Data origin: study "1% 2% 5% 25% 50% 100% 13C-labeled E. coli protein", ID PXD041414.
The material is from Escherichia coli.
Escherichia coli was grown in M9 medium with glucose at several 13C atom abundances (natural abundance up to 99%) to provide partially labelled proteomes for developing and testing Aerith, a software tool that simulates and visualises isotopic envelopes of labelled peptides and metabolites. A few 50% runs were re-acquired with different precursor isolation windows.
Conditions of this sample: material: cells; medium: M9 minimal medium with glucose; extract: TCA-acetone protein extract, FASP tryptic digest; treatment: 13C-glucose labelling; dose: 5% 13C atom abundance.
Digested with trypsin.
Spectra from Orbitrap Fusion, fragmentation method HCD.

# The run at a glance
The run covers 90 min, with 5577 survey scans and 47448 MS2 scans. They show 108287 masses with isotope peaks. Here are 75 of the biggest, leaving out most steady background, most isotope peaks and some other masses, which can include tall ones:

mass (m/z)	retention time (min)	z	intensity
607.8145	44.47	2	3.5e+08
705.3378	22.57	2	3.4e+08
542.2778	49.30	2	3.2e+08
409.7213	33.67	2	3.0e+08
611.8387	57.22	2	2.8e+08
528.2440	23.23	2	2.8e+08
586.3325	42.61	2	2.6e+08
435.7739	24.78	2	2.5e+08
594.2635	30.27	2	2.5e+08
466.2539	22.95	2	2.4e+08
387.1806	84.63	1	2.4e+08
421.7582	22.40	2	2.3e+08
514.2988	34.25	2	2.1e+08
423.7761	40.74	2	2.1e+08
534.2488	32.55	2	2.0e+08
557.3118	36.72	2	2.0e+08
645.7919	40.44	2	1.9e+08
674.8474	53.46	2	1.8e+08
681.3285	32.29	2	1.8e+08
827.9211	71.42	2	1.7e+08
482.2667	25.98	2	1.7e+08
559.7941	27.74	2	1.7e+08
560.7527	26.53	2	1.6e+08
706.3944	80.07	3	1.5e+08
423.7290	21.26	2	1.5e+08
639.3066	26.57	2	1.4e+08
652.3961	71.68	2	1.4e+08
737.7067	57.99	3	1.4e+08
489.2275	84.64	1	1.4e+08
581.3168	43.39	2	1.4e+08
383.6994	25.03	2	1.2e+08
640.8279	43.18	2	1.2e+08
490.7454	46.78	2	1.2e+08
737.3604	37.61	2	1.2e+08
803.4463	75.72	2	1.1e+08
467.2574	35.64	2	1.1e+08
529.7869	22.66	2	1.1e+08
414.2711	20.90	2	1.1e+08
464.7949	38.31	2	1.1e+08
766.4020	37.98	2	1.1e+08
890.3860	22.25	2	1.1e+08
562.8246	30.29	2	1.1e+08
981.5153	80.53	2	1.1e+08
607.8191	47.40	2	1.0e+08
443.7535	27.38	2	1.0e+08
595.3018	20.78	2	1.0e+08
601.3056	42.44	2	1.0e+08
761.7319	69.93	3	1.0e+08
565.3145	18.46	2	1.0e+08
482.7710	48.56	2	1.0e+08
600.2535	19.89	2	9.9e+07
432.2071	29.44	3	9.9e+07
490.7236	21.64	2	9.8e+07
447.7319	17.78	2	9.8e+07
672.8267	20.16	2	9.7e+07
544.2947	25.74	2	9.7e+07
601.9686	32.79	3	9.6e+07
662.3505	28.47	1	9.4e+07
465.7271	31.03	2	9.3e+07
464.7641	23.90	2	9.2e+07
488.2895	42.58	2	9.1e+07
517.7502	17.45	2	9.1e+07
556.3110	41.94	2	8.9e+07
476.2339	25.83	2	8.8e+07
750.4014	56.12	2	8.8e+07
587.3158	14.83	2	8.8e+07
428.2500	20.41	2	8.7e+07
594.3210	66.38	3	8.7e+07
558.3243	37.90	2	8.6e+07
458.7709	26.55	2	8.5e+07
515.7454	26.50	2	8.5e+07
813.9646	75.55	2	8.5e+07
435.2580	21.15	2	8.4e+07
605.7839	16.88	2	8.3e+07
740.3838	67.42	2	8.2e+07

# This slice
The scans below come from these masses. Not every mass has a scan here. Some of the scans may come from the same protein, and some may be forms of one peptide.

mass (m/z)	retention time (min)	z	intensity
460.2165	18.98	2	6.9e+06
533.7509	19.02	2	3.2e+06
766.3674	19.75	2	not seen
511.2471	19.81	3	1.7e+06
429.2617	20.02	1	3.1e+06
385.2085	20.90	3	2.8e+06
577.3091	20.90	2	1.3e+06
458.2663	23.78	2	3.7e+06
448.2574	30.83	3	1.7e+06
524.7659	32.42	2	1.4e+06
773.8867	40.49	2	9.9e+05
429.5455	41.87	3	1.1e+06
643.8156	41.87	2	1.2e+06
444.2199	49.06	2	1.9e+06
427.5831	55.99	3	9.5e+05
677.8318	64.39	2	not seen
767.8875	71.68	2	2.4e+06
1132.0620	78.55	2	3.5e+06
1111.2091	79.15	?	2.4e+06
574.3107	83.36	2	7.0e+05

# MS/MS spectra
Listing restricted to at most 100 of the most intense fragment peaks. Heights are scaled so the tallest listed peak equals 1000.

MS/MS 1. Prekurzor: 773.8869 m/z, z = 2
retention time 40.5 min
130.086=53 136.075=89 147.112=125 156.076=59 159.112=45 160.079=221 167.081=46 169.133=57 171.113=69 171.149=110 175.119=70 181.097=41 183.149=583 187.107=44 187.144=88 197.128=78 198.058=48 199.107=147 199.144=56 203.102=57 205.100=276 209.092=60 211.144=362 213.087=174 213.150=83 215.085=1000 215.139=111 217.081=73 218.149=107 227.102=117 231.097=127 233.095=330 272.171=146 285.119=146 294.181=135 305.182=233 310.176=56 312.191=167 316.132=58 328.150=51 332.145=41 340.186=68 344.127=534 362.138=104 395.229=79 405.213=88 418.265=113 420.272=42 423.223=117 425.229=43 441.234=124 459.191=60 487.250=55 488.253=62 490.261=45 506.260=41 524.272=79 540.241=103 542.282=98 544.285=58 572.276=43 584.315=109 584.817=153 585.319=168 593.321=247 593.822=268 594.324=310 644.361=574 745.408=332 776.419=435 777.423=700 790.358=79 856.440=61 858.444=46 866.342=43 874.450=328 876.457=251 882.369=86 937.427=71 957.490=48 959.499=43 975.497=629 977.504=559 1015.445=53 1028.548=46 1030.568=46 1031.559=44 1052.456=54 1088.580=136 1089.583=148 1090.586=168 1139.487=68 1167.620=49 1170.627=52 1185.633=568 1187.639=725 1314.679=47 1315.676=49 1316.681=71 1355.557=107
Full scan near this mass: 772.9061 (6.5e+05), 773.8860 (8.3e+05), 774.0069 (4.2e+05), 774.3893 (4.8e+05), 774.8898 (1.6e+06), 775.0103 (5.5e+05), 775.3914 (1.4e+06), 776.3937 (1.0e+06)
What it could be:
* MTEPLTETPELSAK: 99%
From: Trehalose-6-phosphate phosphatase (otsB, P31678)
Marked peaks:
147.11: y1+
218.15: y2+
305.18: y3+
418.27: y4+
644.36: y6+
745.41: y7+
874.45: y8+
975.50: y9+
488.25: y9++
1088.58: y10+
1185.63: y11+
593.32: y11++
1314.68: y12+
233.10: b2+
362.14: b3+
459.19: b4+
572.28: b5+
130.09: y1-NH3+
856.44: y8-H2O+
957.49: y9-H2O+
1167.62: y11-H2O+
584.32: y11-H2O++
215.09: b2-H2O+
344.13: b3-H2O+
205.10: a2+
294.18: int PLT-H2O
312.19: int PLT
328.15: int TEP
332.15: int TET
340.19: int EPL
441.23: int TEPL
542.28: int PLTET
584.82: y11-H2O++ isotope
585.32: y11-H2O++ 2nd isotope
593.82: y11++ isotope
594.32: y11++ 2nd isotope
1089.58: y10+ isotope
1090.59: y10+ 2nd isotope
1315.68: y12+ isotope
1316.68: y12+ 2nd isotope

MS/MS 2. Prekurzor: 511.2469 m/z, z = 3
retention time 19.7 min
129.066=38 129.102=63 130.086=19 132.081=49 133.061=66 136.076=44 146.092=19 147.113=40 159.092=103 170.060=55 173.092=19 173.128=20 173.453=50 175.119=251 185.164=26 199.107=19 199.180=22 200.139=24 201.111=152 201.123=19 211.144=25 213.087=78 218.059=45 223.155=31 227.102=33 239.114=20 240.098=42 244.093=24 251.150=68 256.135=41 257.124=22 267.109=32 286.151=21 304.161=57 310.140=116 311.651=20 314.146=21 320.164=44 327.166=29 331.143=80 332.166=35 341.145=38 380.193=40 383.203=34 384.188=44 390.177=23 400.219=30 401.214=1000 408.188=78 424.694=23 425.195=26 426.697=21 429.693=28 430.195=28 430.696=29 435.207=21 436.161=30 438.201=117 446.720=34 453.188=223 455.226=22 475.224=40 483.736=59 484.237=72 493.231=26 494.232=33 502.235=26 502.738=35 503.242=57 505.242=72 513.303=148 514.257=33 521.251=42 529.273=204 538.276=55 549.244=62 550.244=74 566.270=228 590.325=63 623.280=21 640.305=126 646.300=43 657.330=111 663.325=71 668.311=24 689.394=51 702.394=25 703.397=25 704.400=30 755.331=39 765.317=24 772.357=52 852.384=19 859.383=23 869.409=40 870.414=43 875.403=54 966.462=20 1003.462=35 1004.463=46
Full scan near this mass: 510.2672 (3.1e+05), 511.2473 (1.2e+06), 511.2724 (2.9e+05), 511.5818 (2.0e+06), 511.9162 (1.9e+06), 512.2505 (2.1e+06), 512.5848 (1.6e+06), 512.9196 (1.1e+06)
What it could be:
* WEHLPPDQQPER: 99%
From: 3-isopropylmalate dehydrogenase (leuB, P30125)
Marked peaks:
175.12: y1+
304.16: y2+
401.21: y3+
201.11: y3++
529.27: y4+
657.33: y5+
772.36: y6+
869.41: y7+
435.21: y7++
966.46: y8+
483.74: y8++
453.19: b3+
566.27: b4+
663.33: b5+
332.17: b5++
875.40: b7+
438.20: b7++
1003.46: b8+
502.24: b8++
286.15: y2-H2O+
383.20: y3-H2O+
384.19: y3-NH3+
256.14: y4-H2O++
640.31: y5-NH3+
320.16: y5-H2O++
755.33: y6-NH3+
852.38: y7-NH3+
426.70: y7-NH3++
475.22: y8-NH3++
493.23: b8-H2O++
425.20: a3+
538.28: a4+
505.24: prec-H2O+++
199.11: int PE-CO
211.14: int LP
213.09: int PD
223.16: int HL-CO
227.10: int PE
239.11: int EH-CO
244.09: int DQ
251.15: int HL
257.12: int QQ
267.11: int EH
310.14: int PPD
341.15: int PDQ
380.19: int EHL
159.09: imm. W
484.24: y8++ isotope
870.41: y7+ isotope

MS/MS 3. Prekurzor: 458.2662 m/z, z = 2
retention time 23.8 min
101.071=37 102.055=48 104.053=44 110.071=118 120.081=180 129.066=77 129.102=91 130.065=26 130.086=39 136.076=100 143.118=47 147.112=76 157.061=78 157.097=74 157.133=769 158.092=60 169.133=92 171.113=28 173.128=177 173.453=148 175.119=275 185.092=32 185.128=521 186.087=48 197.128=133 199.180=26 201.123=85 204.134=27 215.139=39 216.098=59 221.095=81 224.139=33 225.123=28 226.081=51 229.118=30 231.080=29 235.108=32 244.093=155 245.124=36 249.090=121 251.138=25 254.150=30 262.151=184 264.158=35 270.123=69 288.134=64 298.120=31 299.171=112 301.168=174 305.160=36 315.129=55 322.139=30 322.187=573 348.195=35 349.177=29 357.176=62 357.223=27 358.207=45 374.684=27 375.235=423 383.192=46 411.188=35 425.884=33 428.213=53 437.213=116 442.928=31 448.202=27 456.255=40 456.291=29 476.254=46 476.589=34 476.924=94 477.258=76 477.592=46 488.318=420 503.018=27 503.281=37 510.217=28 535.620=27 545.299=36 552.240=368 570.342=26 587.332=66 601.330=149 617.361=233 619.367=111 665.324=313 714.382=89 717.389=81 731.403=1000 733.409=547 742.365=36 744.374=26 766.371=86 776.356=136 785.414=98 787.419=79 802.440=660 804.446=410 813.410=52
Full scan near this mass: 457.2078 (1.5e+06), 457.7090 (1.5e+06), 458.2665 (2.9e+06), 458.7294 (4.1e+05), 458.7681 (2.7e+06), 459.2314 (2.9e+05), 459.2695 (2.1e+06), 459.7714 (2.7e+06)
What it could be:
* IANELLSR: 99%
From: Cyclopropane-fatty-acyl-phospholipid synthase (cfa, P0A9H7)
Marked peaks:
175.12: y1+
262.15: y2+
375.24: y3+
488.32: y4+
617.36: y5+
731.40: y6+
802.44: y7+
185.13: b2+
299.17: b3+
428.21: b4+
158.09: y1-NH3+
245.12: y2-NH3+
357.22: y3-H2O+
358.21: y3-NH3+
714.38: y6-NH3+
785.41: y7-NH3+
411.19: b4-NH3+
157.13: a2+
173.13: int LS-CO
186.09: int AN
201.12: int LS
216.10: int NE-CO
226.08: int NE-H2O
244.09: int NE
315.13: int ANE
357.18: int NEL
102.06: imm. E

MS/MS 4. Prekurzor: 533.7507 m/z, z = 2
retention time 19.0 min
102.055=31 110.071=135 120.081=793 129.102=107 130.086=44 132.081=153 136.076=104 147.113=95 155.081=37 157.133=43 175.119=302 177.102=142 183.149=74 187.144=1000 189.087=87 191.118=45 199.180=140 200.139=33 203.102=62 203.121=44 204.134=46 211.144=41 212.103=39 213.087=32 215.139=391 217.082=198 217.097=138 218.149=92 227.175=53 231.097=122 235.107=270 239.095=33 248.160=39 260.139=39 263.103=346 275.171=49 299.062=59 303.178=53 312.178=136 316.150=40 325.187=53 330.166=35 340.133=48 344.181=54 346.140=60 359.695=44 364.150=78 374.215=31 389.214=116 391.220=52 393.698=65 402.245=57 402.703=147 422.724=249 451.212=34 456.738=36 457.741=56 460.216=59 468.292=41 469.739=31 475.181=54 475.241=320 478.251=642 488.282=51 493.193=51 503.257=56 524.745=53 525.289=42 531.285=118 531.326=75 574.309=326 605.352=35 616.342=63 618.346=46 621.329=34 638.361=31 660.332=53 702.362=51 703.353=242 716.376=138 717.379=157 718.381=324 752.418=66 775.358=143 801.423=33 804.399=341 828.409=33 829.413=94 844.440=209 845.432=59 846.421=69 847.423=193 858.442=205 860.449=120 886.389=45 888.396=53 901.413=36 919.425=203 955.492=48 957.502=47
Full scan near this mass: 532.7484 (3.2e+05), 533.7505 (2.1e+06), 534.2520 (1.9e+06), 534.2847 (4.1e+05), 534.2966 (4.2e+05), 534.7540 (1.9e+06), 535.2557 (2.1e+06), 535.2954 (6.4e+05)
What it could be:
* FDTEVYHR: 99%
From: 3-isopropylmalate dehydrogenase (leuB, P30125)
Marked peaks:
175.12: y1+
312.18: y2+
475.24: y3+
574.31: y4+
703.35: y5+
804.40: y6+
402.70: y6++
919.43: y7+
460.22: y7++
263.10: b2+
364.15: b3+
493.19: b4+
393.70: y6-H2O++
901.41: y7-H2O+
451.21: y7-H2O++
346.14: b3-H2O+
475.18: b4-H2O+
235.11: a2+
524.75: prec-H2O++
330.17: int TEV
102.06: imm. E
110.07: imm. H
120.08: imm. F
136.08: imm. Y

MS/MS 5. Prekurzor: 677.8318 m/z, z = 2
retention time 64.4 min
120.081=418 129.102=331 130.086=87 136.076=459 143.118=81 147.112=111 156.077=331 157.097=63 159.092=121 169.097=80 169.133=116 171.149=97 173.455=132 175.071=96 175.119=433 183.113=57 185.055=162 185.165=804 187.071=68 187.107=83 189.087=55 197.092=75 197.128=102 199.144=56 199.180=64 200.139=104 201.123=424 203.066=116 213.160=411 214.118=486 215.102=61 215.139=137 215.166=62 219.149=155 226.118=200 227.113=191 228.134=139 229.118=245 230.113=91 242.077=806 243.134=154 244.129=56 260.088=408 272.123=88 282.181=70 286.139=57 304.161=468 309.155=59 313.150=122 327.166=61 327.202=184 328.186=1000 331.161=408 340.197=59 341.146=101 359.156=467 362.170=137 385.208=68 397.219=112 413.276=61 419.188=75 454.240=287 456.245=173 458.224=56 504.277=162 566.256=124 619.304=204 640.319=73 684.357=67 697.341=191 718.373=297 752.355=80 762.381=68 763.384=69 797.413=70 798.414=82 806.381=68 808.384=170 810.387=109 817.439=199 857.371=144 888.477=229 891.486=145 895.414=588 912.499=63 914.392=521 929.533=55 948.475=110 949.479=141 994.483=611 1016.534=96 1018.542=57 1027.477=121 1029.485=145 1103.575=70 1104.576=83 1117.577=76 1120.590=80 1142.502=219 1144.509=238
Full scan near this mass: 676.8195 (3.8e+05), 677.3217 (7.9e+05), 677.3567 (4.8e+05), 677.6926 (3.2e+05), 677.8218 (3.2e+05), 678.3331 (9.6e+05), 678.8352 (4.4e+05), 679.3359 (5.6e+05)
What it could be:
* VLDIGC[+57.0215]GWGGLAH: 99%
From: Cyclopropane-fatty-acyl-phospholipid synthase (cfa, P0A9H7)
Marked peaks:
156.08: y1+
227.11: y2+
340.20: y3+
397.22: y4+
454.24: y5+
640.32: y6+
697.34: y7+
857.37: y8+
914.39: y9+
1027.48: y10+
1142.50: y11+
213.16: b2+
328.19: b3+
185.17: a2+
228.13: int GGL
286.14: int DIG
159.09: imm. W

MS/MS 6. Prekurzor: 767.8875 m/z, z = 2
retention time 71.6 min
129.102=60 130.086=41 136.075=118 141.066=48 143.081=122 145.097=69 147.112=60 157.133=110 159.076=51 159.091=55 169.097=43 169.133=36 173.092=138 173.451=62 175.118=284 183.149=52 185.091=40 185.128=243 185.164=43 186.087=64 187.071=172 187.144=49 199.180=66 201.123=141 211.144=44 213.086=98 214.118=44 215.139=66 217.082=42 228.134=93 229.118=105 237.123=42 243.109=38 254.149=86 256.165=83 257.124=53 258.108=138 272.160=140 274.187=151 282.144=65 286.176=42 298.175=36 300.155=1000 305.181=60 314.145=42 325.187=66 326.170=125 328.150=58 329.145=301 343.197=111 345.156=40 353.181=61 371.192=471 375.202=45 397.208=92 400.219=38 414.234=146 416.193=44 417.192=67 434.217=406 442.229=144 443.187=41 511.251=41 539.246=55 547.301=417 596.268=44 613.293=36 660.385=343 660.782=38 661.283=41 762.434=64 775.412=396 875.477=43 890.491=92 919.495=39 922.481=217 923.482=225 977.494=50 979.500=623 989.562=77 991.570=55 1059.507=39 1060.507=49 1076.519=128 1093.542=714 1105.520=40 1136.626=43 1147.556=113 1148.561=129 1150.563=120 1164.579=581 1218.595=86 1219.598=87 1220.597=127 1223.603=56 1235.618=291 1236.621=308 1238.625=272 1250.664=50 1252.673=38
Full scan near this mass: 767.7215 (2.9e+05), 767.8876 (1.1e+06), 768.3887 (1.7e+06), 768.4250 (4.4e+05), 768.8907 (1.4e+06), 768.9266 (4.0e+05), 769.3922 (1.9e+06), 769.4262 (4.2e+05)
What it could be:
* ADIAANGFDILC[+57.0215]VR: 99%
From: 3-isopropylmalate dehydrogenase (leuB, P30125)
Marked peaks:
175.12: y1+
274.19: y2+
434.22: y3+
547.30: y4+
660.39: y5+
775.41: y6+
922.48: y7+
979.50: y8+
1093.54: y9+
1164.58: y10+
1235.62: y11+
187.07: b2+
300.16: b3+
371.19: b4+
442.23: b5+
613.29: b7+
417.19: y3-NH3+
1076.52: y9-NH3+
1147.56: y10-NH3+
1218.60: y11-NH3+
282.14: b3-H2O+
353.18: b4-H2O+
539.25: b6-NH3+
596.27: b7-NH3+
159.08: a2+
272.16: a3+
343.20: a4+
414.23: a5+
143.08: int AA
157.13: int IA-CO
185.13: int IA
186.09: int AN
201.12: int DI-CO
229.12: int DI
243.11: int ANG
256.17: int IAA
257.12: int AAN
314.15: int AANG
923.48: y7+ isotope
1148.56: y10-NH3+ isotope
1219.60: y11-NH3+ isotope
1220.60: y11-NH3+ 2nd isotope
1236.62: y11+ isotope

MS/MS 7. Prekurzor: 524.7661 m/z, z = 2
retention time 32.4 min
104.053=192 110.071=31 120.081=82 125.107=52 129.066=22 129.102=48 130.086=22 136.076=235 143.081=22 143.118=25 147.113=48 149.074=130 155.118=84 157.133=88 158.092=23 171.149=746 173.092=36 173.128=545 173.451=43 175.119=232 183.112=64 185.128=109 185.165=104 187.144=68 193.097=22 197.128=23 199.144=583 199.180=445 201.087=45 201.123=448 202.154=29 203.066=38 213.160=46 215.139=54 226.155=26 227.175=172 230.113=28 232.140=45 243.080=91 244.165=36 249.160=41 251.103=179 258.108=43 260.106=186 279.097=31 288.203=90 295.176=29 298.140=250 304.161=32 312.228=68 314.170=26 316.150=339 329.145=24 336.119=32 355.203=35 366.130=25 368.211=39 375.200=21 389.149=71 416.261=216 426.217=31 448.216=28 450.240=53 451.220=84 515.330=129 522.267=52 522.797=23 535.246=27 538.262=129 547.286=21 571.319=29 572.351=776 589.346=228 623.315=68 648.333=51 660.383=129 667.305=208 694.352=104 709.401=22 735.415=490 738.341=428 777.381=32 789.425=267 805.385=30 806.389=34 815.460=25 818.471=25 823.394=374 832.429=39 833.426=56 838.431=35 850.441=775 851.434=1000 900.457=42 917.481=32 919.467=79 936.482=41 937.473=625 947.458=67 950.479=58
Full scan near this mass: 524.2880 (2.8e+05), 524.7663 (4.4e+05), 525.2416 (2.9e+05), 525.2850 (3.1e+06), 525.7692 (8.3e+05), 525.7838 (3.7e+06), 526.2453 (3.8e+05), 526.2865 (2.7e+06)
What it could be:
* MQEAPFIGR: 85%
* another sequence or form: 15%
From: Trehalose-6-phosphate phosphatase (otsB, P31678)
Marked peaks:
175.12: y1+
232.14: y2+
589.35: y5+
295.18: y5++
660.38: y6+
789.43: y7+
917.48: y8+
260.11: b2+
389.15: b3+
158.09: y1-NH3+
900.46: y8-NH3+
450.24: y8-H2O++
243.08: b2-NH3+
104.05: imm. M
120.08: imm. F

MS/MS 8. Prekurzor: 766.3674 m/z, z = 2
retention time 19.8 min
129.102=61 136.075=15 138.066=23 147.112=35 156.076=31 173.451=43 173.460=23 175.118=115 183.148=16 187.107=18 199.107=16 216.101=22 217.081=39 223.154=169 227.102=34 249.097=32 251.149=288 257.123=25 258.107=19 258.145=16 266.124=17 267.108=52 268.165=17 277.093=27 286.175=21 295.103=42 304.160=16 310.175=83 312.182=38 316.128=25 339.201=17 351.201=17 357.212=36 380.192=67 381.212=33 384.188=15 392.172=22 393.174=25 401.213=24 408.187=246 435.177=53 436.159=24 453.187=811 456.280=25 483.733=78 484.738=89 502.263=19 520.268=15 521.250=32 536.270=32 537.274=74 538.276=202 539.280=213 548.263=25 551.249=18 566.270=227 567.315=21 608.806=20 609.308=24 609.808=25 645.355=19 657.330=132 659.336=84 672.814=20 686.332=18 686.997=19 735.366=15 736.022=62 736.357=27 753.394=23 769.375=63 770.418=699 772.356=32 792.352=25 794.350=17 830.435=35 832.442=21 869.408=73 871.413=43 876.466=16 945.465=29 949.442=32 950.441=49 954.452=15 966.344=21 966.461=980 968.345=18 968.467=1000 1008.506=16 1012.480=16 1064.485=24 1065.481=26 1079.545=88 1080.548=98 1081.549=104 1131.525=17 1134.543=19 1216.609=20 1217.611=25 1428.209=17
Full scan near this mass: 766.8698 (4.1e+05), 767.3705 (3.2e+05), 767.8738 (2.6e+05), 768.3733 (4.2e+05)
The same neutral mass as scan 2, in a different charge state and at about the same time. Recurring here: that scan's y1+, y2+, y3+, y5+, y6+, y7+, y8+ and y8++.
What it could be:
* WEHLPPDQQPER: 99%
From: 3-isopropylmalate dehydrogenase (leuB, P30125)
Marked peaks:
175.12: y1+
304.16: y2+
401.21: y3+
657.33: y5+
772.36: y6+
869.41: y7+
966.46: y8+
483.73: y8++
1079.55: y9+
1216.61: y10+
608.81: y10++
316.13: b2+
453.19: b3+
566.27: b4+
1131.53: b9+
384.19: y3-NH3+
949.44: y8-NH3+
435.18: b3-H2O+
548.26: b4-H2O+
538.28: a4+
380.19: int EHL
609.31: y10++ isotope
609.81: y10++ 2nd isotope
1080.55: y9+ isotope
1081.55: y9+ 2nd isotope
1217.61: y10+ isotope

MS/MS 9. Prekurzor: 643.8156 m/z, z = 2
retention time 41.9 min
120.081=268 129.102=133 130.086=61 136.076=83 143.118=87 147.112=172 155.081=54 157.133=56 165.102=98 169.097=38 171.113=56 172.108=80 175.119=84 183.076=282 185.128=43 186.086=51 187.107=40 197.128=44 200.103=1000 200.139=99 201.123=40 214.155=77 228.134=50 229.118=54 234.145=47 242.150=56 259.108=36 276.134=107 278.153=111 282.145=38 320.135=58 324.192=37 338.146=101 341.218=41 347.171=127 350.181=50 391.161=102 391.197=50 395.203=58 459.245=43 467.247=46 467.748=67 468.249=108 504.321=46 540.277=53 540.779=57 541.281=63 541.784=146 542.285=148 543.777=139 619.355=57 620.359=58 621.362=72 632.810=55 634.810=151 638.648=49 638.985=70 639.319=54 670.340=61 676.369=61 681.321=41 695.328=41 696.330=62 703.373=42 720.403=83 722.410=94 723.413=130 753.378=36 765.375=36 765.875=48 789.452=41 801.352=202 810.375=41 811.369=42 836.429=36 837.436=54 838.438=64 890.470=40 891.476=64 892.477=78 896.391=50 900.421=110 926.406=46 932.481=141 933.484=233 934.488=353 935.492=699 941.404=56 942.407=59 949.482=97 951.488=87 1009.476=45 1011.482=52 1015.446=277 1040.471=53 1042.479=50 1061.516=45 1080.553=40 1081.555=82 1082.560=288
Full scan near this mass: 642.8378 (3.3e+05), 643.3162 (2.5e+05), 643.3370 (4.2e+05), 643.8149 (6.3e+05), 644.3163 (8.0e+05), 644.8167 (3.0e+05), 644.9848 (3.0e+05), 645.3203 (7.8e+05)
What it could be:
* EAHC[+57.0215]LGDLLMK: 90%
From: Formyltetrahydrofolate deformylase (purU, P37051)
Marked peaks:
147.11: y1+
278.15: y2+
504.32: y4+
676.37: y6+
789.45: y7+
949.48: y8+
543.78: y9++
338.15: b3+
896.39: b8+
1009.48: b9+
129.10: y1-H2O+
130.09: y1-NH3+
183.08: b2-H2O+
320.14: b3-H2O+
634.81: prec-H2O++

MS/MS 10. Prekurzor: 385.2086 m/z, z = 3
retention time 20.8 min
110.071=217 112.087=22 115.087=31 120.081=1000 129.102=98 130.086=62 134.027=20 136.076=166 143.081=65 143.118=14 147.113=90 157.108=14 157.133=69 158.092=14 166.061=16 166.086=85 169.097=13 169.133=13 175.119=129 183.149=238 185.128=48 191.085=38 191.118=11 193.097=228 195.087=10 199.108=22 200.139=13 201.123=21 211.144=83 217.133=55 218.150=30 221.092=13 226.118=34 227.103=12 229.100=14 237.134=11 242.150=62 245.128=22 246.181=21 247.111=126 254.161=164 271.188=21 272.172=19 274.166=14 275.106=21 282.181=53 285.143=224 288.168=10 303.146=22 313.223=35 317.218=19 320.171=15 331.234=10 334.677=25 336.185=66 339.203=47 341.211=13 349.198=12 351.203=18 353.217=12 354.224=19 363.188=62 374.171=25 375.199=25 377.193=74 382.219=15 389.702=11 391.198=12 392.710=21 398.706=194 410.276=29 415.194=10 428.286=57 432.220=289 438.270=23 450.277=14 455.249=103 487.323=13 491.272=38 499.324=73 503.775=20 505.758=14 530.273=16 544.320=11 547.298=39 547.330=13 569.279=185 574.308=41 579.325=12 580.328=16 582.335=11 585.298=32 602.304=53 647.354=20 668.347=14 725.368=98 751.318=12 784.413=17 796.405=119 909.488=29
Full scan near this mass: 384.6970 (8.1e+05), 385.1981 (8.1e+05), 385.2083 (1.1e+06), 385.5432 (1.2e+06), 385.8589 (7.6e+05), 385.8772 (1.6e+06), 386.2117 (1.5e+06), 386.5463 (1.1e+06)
What it could be:
* FPLAGVHGAER: 99%
From: Trehalose-6-phosphate phosphatase (otsB, P31678)
Marked peaks:
175.12: y1+
375.20: y3+
432.22: y4+
569.28: y5+
285.14: y5++
668.35: y6+
334.68: y6++
725.37: y7+
363.19: y7++
796.41: y8+
398.71: y8++
909.49: y9+
455.25: y9++
503.78: y10++
336.19: y10+++
245.13: b2+
157.11: y1-H2O+
158.09: y1-NH3+
415.19: y4-NH3+
389.70: y8-H2O++
217.13: a2+
157.13: int LA-CO
183.15: int PL-CO
185.13: int LA
195.09: int HG
211.14: int PL
237.13: int VH
242.15: int LAG
282.18: int PLA
339.20: int PLAG
438.27: int PLAGV
110.07: imm. H
112.09: imm. R-NH3
120.08: imm. F

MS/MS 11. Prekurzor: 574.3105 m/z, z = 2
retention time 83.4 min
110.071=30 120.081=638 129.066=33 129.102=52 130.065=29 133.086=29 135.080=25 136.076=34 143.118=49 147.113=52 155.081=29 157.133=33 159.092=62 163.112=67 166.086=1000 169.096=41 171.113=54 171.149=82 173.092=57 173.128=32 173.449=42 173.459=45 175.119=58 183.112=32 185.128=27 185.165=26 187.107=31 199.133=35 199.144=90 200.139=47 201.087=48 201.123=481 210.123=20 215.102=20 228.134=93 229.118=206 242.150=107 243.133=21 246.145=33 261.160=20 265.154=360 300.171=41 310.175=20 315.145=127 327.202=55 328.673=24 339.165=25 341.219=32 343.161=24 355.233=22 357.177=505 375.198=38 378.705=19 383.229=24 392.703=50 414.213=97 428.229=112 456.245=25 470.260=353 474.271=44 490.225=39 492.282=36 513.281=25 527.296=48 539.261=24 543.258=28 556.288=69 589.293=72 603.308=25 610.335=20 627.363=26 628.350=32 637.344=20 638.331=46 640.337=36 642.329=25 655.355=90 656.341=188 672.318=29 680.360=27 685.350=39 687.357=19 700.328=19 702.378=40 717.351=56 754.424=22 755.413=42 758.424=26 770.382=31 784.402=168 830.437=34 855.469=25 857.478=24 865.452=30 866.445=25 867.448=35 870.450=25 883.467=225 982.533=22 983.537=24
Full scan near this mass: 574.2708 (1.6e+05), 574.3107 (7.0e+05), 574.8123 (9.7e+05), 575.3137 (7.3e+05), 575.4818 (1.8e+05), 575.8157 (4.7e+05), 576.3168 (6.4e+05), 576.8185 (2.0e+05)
What it could be:
* DIQLWQVVF: 99%
From: Cyclopropane-fatty-acyl-phospholipid synthase (cfa, P0A9H7)
Marked peaks:
166.09: y1+
265.15: y2+
492.28: y4+
229.12: b2+
357.18: b3+
470.26: b4+
656.34: b5+
784.40: b6+
883.47: b7+
982.53: b8+
474.27: y4-H2O+
339.17: b3-H2O+
638.33: b5-H2O+
865.45: b7-H2O+
866.45: b7-NH3+
201.12: a2+
855.47: a7+
171.15: int VV-CO
199.14: int VV
200.14: int QV-CO
228.13: int QV
242.15: int IQ
300.17: int LW
315.15: int WQ
327.20: int QVV
355.23: int IQL
414.21: int WQV
428.23: int QLW
513.28: int WQVV
527.30: int LWQV
556.29: int QLWQ
120.08: imm. F
159.09: imm. W
983.54: b8+ isotope

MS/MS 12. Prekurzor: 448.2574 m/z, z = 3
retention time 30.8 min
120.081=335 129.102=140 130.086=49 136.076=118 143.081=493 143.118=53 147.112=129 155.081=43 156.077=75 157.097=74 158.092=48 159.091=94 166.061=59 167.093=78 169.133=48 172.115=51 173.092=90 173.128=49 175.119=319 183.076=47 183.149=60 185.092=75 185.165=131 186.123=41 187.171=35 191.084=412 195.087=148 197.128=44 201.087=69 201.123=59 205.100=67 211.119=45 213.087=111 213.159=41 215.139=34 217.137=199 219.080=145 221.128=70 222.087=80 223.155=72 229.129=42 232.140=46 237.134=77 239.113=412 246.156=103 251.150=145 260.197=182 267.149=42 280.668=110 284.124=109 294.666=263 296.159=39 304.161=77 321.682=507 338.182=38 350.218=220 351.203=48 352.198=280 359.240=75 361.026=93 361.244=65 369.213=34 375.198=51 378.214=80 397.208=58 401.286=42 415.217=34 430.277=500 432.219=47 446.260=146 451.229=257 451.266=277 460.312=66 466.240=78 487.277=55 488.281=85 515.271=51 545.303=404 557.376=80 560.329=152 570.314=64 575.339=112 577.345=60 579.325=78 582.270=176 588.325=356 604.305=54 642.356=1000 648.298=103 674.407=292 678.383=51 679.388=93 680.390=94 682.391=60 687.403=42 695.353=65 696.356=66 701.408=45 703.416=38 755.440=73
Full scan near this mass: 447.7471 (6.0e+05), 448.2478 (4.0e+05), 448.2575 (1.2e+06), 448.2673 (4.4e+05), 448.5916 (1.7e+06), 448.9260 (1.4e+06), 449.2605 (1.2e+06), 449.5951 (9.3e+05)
What it could be:
* THIVHLPDAIAR: 99%
From: Trehalose-6-phosphate phosphatase (otsB, P31678)
Marked peaks:
175.12: y1+
246.16: y2+
359.24: y3+
430.28: y4+
545.30: y5+
642.36: y6+
321.68: y6++
755.44: y7+
239.11: b2+
352.20: b3+
451.27: b4+
588.33: b5+
294.67: b5++
701.41: b6+
158.09: y1-NH3+
229.13: y2-NH3+
487.28: y9-H2O++
570.31: b5-H2O+
211.12: a2+
560.33: a5+
284.12: int PDA
350.22: int HIV
397.21: int LPDA

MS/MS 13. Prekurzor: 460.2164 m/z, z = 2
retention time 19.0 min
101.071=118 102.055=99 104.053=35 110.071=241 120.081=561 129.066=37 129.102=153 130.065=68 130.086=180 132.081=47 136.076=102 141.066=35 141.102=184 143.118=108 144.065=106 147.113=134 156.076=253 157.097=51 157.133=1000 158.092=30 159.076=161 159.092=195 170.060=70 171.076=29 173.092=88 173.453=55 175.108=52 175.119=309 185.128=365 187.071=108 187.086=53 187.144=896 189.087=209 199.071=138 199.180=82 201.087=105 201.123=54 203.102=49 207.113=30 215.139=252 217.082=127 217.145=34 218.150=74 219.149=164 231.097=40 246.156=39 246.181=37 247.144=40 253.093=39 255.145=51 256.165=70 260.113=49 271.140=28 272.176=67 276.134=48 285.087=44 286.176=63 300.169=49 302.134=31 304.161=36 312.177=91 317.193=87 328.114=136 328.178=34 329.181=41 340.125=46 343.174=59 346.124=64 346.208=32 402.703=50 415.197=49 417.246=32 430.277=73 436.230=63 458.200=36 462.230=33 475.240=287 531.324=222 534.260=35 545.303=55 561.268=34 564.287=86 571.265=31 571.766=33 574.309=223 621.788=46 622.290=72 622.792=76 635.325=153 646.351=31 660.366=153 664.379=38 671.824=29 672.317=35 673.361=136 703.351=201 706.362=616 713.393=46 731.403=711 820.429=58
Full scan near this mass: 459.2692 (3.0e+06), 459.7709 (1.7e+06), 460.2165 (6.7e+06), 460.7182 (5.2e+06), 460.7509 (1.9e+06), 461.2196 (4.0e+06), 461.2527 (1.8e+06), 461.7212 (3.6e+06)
Relative to scan 4, the neutral mass is about 147.07 Da lighter. The two peak together, so the shorter may have broken off the longer in the ion source. Shared peaks include scan 4's y1+, y2+, y3+, y4+, y5+ and y6++. Moved by the same mass: that scan's b3+ to 217.08 (b2+ here), b4+ to 346.12 (b3+ here).
What it could be:
* DTEVYHR: 99%
From: 3-isopropylmalate dehydrogenase (leuB, P30125)
Marked peaks:
175.12: y1+
312.18: y2+
475.24: y3+
574.31: y4+
703.35: y5+
402.70: y6++
217.08: b2+
346.12: b3+
158.09: y1-NH3+
343.17: y5-H2O++
199.07: b2-H2O+
328.11: b3-H2O+
189.09: a2+
102.06: imm. E
110.07: imm. H
136.08: imm. Y

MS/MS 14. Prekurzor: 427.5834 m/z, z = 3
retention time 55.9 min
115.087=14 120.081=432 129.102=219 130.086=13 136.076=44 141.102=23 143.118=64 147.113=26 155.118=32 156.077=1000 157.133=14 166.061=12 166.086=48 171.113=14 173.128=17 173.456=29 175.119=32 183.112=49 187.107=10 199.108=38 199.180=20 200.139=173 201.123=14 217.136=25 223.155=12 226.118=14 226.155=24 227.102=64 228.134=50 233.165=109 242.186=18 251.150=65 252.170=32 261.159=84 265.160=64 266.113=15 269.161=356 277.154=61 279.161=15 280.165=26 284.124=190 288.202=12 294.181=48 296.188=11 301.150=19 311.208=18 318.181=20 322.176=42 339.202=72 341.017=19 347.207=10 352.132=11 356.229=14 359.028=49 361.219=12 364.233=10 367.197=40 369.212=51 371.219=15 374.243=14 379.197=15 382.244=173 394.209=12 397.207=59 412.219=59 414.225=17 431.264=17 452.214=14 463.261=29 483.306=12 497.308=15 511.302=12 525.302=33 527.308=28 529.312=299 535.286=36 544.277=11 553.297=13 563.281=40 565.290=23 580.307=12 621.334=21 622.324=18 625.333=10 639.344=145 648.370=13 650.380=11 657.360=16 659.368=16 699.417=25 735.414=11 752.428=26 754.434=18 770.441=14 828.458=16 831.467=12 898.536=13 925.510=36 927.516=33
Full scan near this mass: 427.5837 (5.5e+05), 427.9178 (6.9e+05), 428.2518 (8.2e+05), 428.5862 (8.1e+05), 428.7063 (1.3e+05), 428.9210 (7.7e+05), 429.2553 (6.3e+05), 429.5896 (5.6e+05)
What it could be:
* NLKPEGIFLLH: 99%
From: Cyclopropane-fatty-acyl-phospholipid synthase (cfa, P0A9H7)
Marked peaks:
156.08: y1+
269.16: y2+
382.24: y3+
529.31: y4+
265.16: y4++
699.42: y6+
828.46: y7+
925.51: y8+
463.26: y8++
527.31: y9++
228.13: b2+
356.23: b3+
639.34: b6+
752.43: b7+
251.15: y2-H2O+
364.23: y3-H2O+
511.30: y4-H2O+
339.20: b3-NH3+
621.33: b6-H2O+
622.32: b6-NH3+
200.14: a2+
143.12: int GI-CO
171.11: int GI
199.11: int PE-CO
226.16: int KP
227.10: int PE
233.17: int IF-CO
242.19: int LK
261.16: int IF
266.11: int PEG-H2O
284.12: int PEG
318.18: int GIF
374.24: int IFL
397.21: int PEGI
412.22: int KPEG
431.26: int GIFL
544.28: int PEGIF
657.36: int PEGIFL
120.08: imm. F

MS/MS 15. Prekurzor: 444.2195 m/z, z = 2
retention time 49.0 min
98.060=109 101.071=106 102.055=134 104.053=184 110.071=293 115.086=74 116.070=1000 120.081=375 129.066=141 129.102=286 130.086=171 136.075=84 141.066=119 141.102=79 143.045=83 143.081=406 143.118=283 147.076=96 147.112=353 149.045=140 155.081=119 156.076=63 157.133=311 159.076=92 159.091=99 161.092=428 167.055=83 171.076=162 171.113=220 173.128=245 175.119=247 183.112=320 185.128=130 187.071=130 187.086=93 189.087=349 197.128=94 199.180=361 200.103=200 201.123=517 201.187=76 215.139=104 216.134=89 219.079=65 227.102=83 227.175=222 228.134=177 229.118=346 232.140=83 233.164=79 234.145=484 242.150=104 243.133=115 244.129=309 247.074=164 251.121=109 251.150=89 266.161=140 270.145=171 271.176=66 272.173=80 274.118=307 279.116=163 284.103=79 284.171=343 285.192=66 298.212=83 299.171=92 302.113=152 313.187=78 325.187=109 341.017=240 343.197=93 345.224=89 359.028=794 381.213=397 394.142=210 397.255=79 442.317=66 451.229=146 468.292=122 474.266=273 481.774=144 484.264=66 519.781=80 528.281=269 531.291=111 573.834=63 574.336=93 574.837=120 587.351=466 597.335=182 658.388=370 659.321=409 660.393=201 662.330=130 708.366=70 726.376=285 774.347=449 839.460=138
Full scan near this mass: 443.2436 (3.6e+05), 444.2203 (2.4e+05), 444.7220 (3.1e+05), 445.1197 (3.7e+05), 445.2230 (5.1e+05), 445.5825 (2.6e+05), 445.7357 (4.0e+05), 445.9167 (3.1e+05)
What it could be:
* LDMFFSK: 99%
From: Cyclopropane-fatty-acyl-phospholipid synthase (cfa, P0A9H7)
Marked peaks:
147.11: y1+
234.15: y2+
381.21: y3+
528.28: y4+
659.32: y5+
774.35: y6+
229.12: b2+
129.10: y1-H2O+
130.09: y1-NH3+
216.13: y2-H2O+
201.12: a2+
394.14: int DMF
104.05: imm. M
120.08: imm. F

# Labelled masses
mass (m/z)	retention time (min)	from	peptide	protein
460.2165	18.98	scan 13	DTEVYHR	leuB
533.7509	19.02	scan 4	FDTEVYHR	leuB
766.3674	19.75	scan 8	WEHLPPDQQPER	leuB
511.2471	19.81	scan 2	WEHLPPDQQPER	leuB
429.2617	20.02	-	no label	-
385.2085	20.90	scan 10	FPLAGVHGAER	otsB
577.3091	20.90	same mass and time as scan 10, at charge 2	FPLAGVHGAER	otsB
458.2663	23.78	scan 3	IANELLSR	cfa
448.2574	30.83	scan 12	THIVHLPDAIAR	otsB
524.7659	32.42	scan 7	MQEAPFIGR	otsB
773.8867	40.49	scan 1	MTEPLTETPELSAK	otsB
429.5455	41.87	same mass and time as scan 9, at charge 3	EAHC[+57.0215]LGDLLMK	purU
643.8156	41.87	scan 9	EAHC[+57.0215]LGDLLMK	purU
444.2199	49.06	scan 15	LDMFFSK	cfa
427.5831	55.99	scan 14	NLKPEGIFLLH	cfa
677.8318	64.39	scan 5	VLDIGC[+57.0215]GWGGLAH	cfa
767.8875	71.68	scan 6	ADIAANGFDILC[+57.0215]VR	leuB
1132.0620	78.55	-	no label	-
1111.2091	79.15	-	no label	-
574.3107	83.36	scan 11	DIQLWQVVF	cfa

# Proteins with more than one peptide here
- Scans 1, 7, 10 and 12: 4 peptides of Trehalose-6-phosphate phosphatase (otsB, P31678). These scans cover residues 1-14, 76-86, 93-104 and 183-191 of its 266 residues.
- Scans 2, 4, 6, 8 and 13: 4 peptides of 3-isopropylmalate dehydrogenase (leuB, P30125). These scans cover residues 81-92, 125-138 and 162-169 of its 363 residues.
- Scans 3, 5, 11, 14 and 15: 5 peptides of Cyclopropane-fatty-acyl-phospholipid synthase (cfa, P0A9H7). These scans cover residues 19-26, 72-78, 171-183, 256-266 and 362-370 of its 382 residues.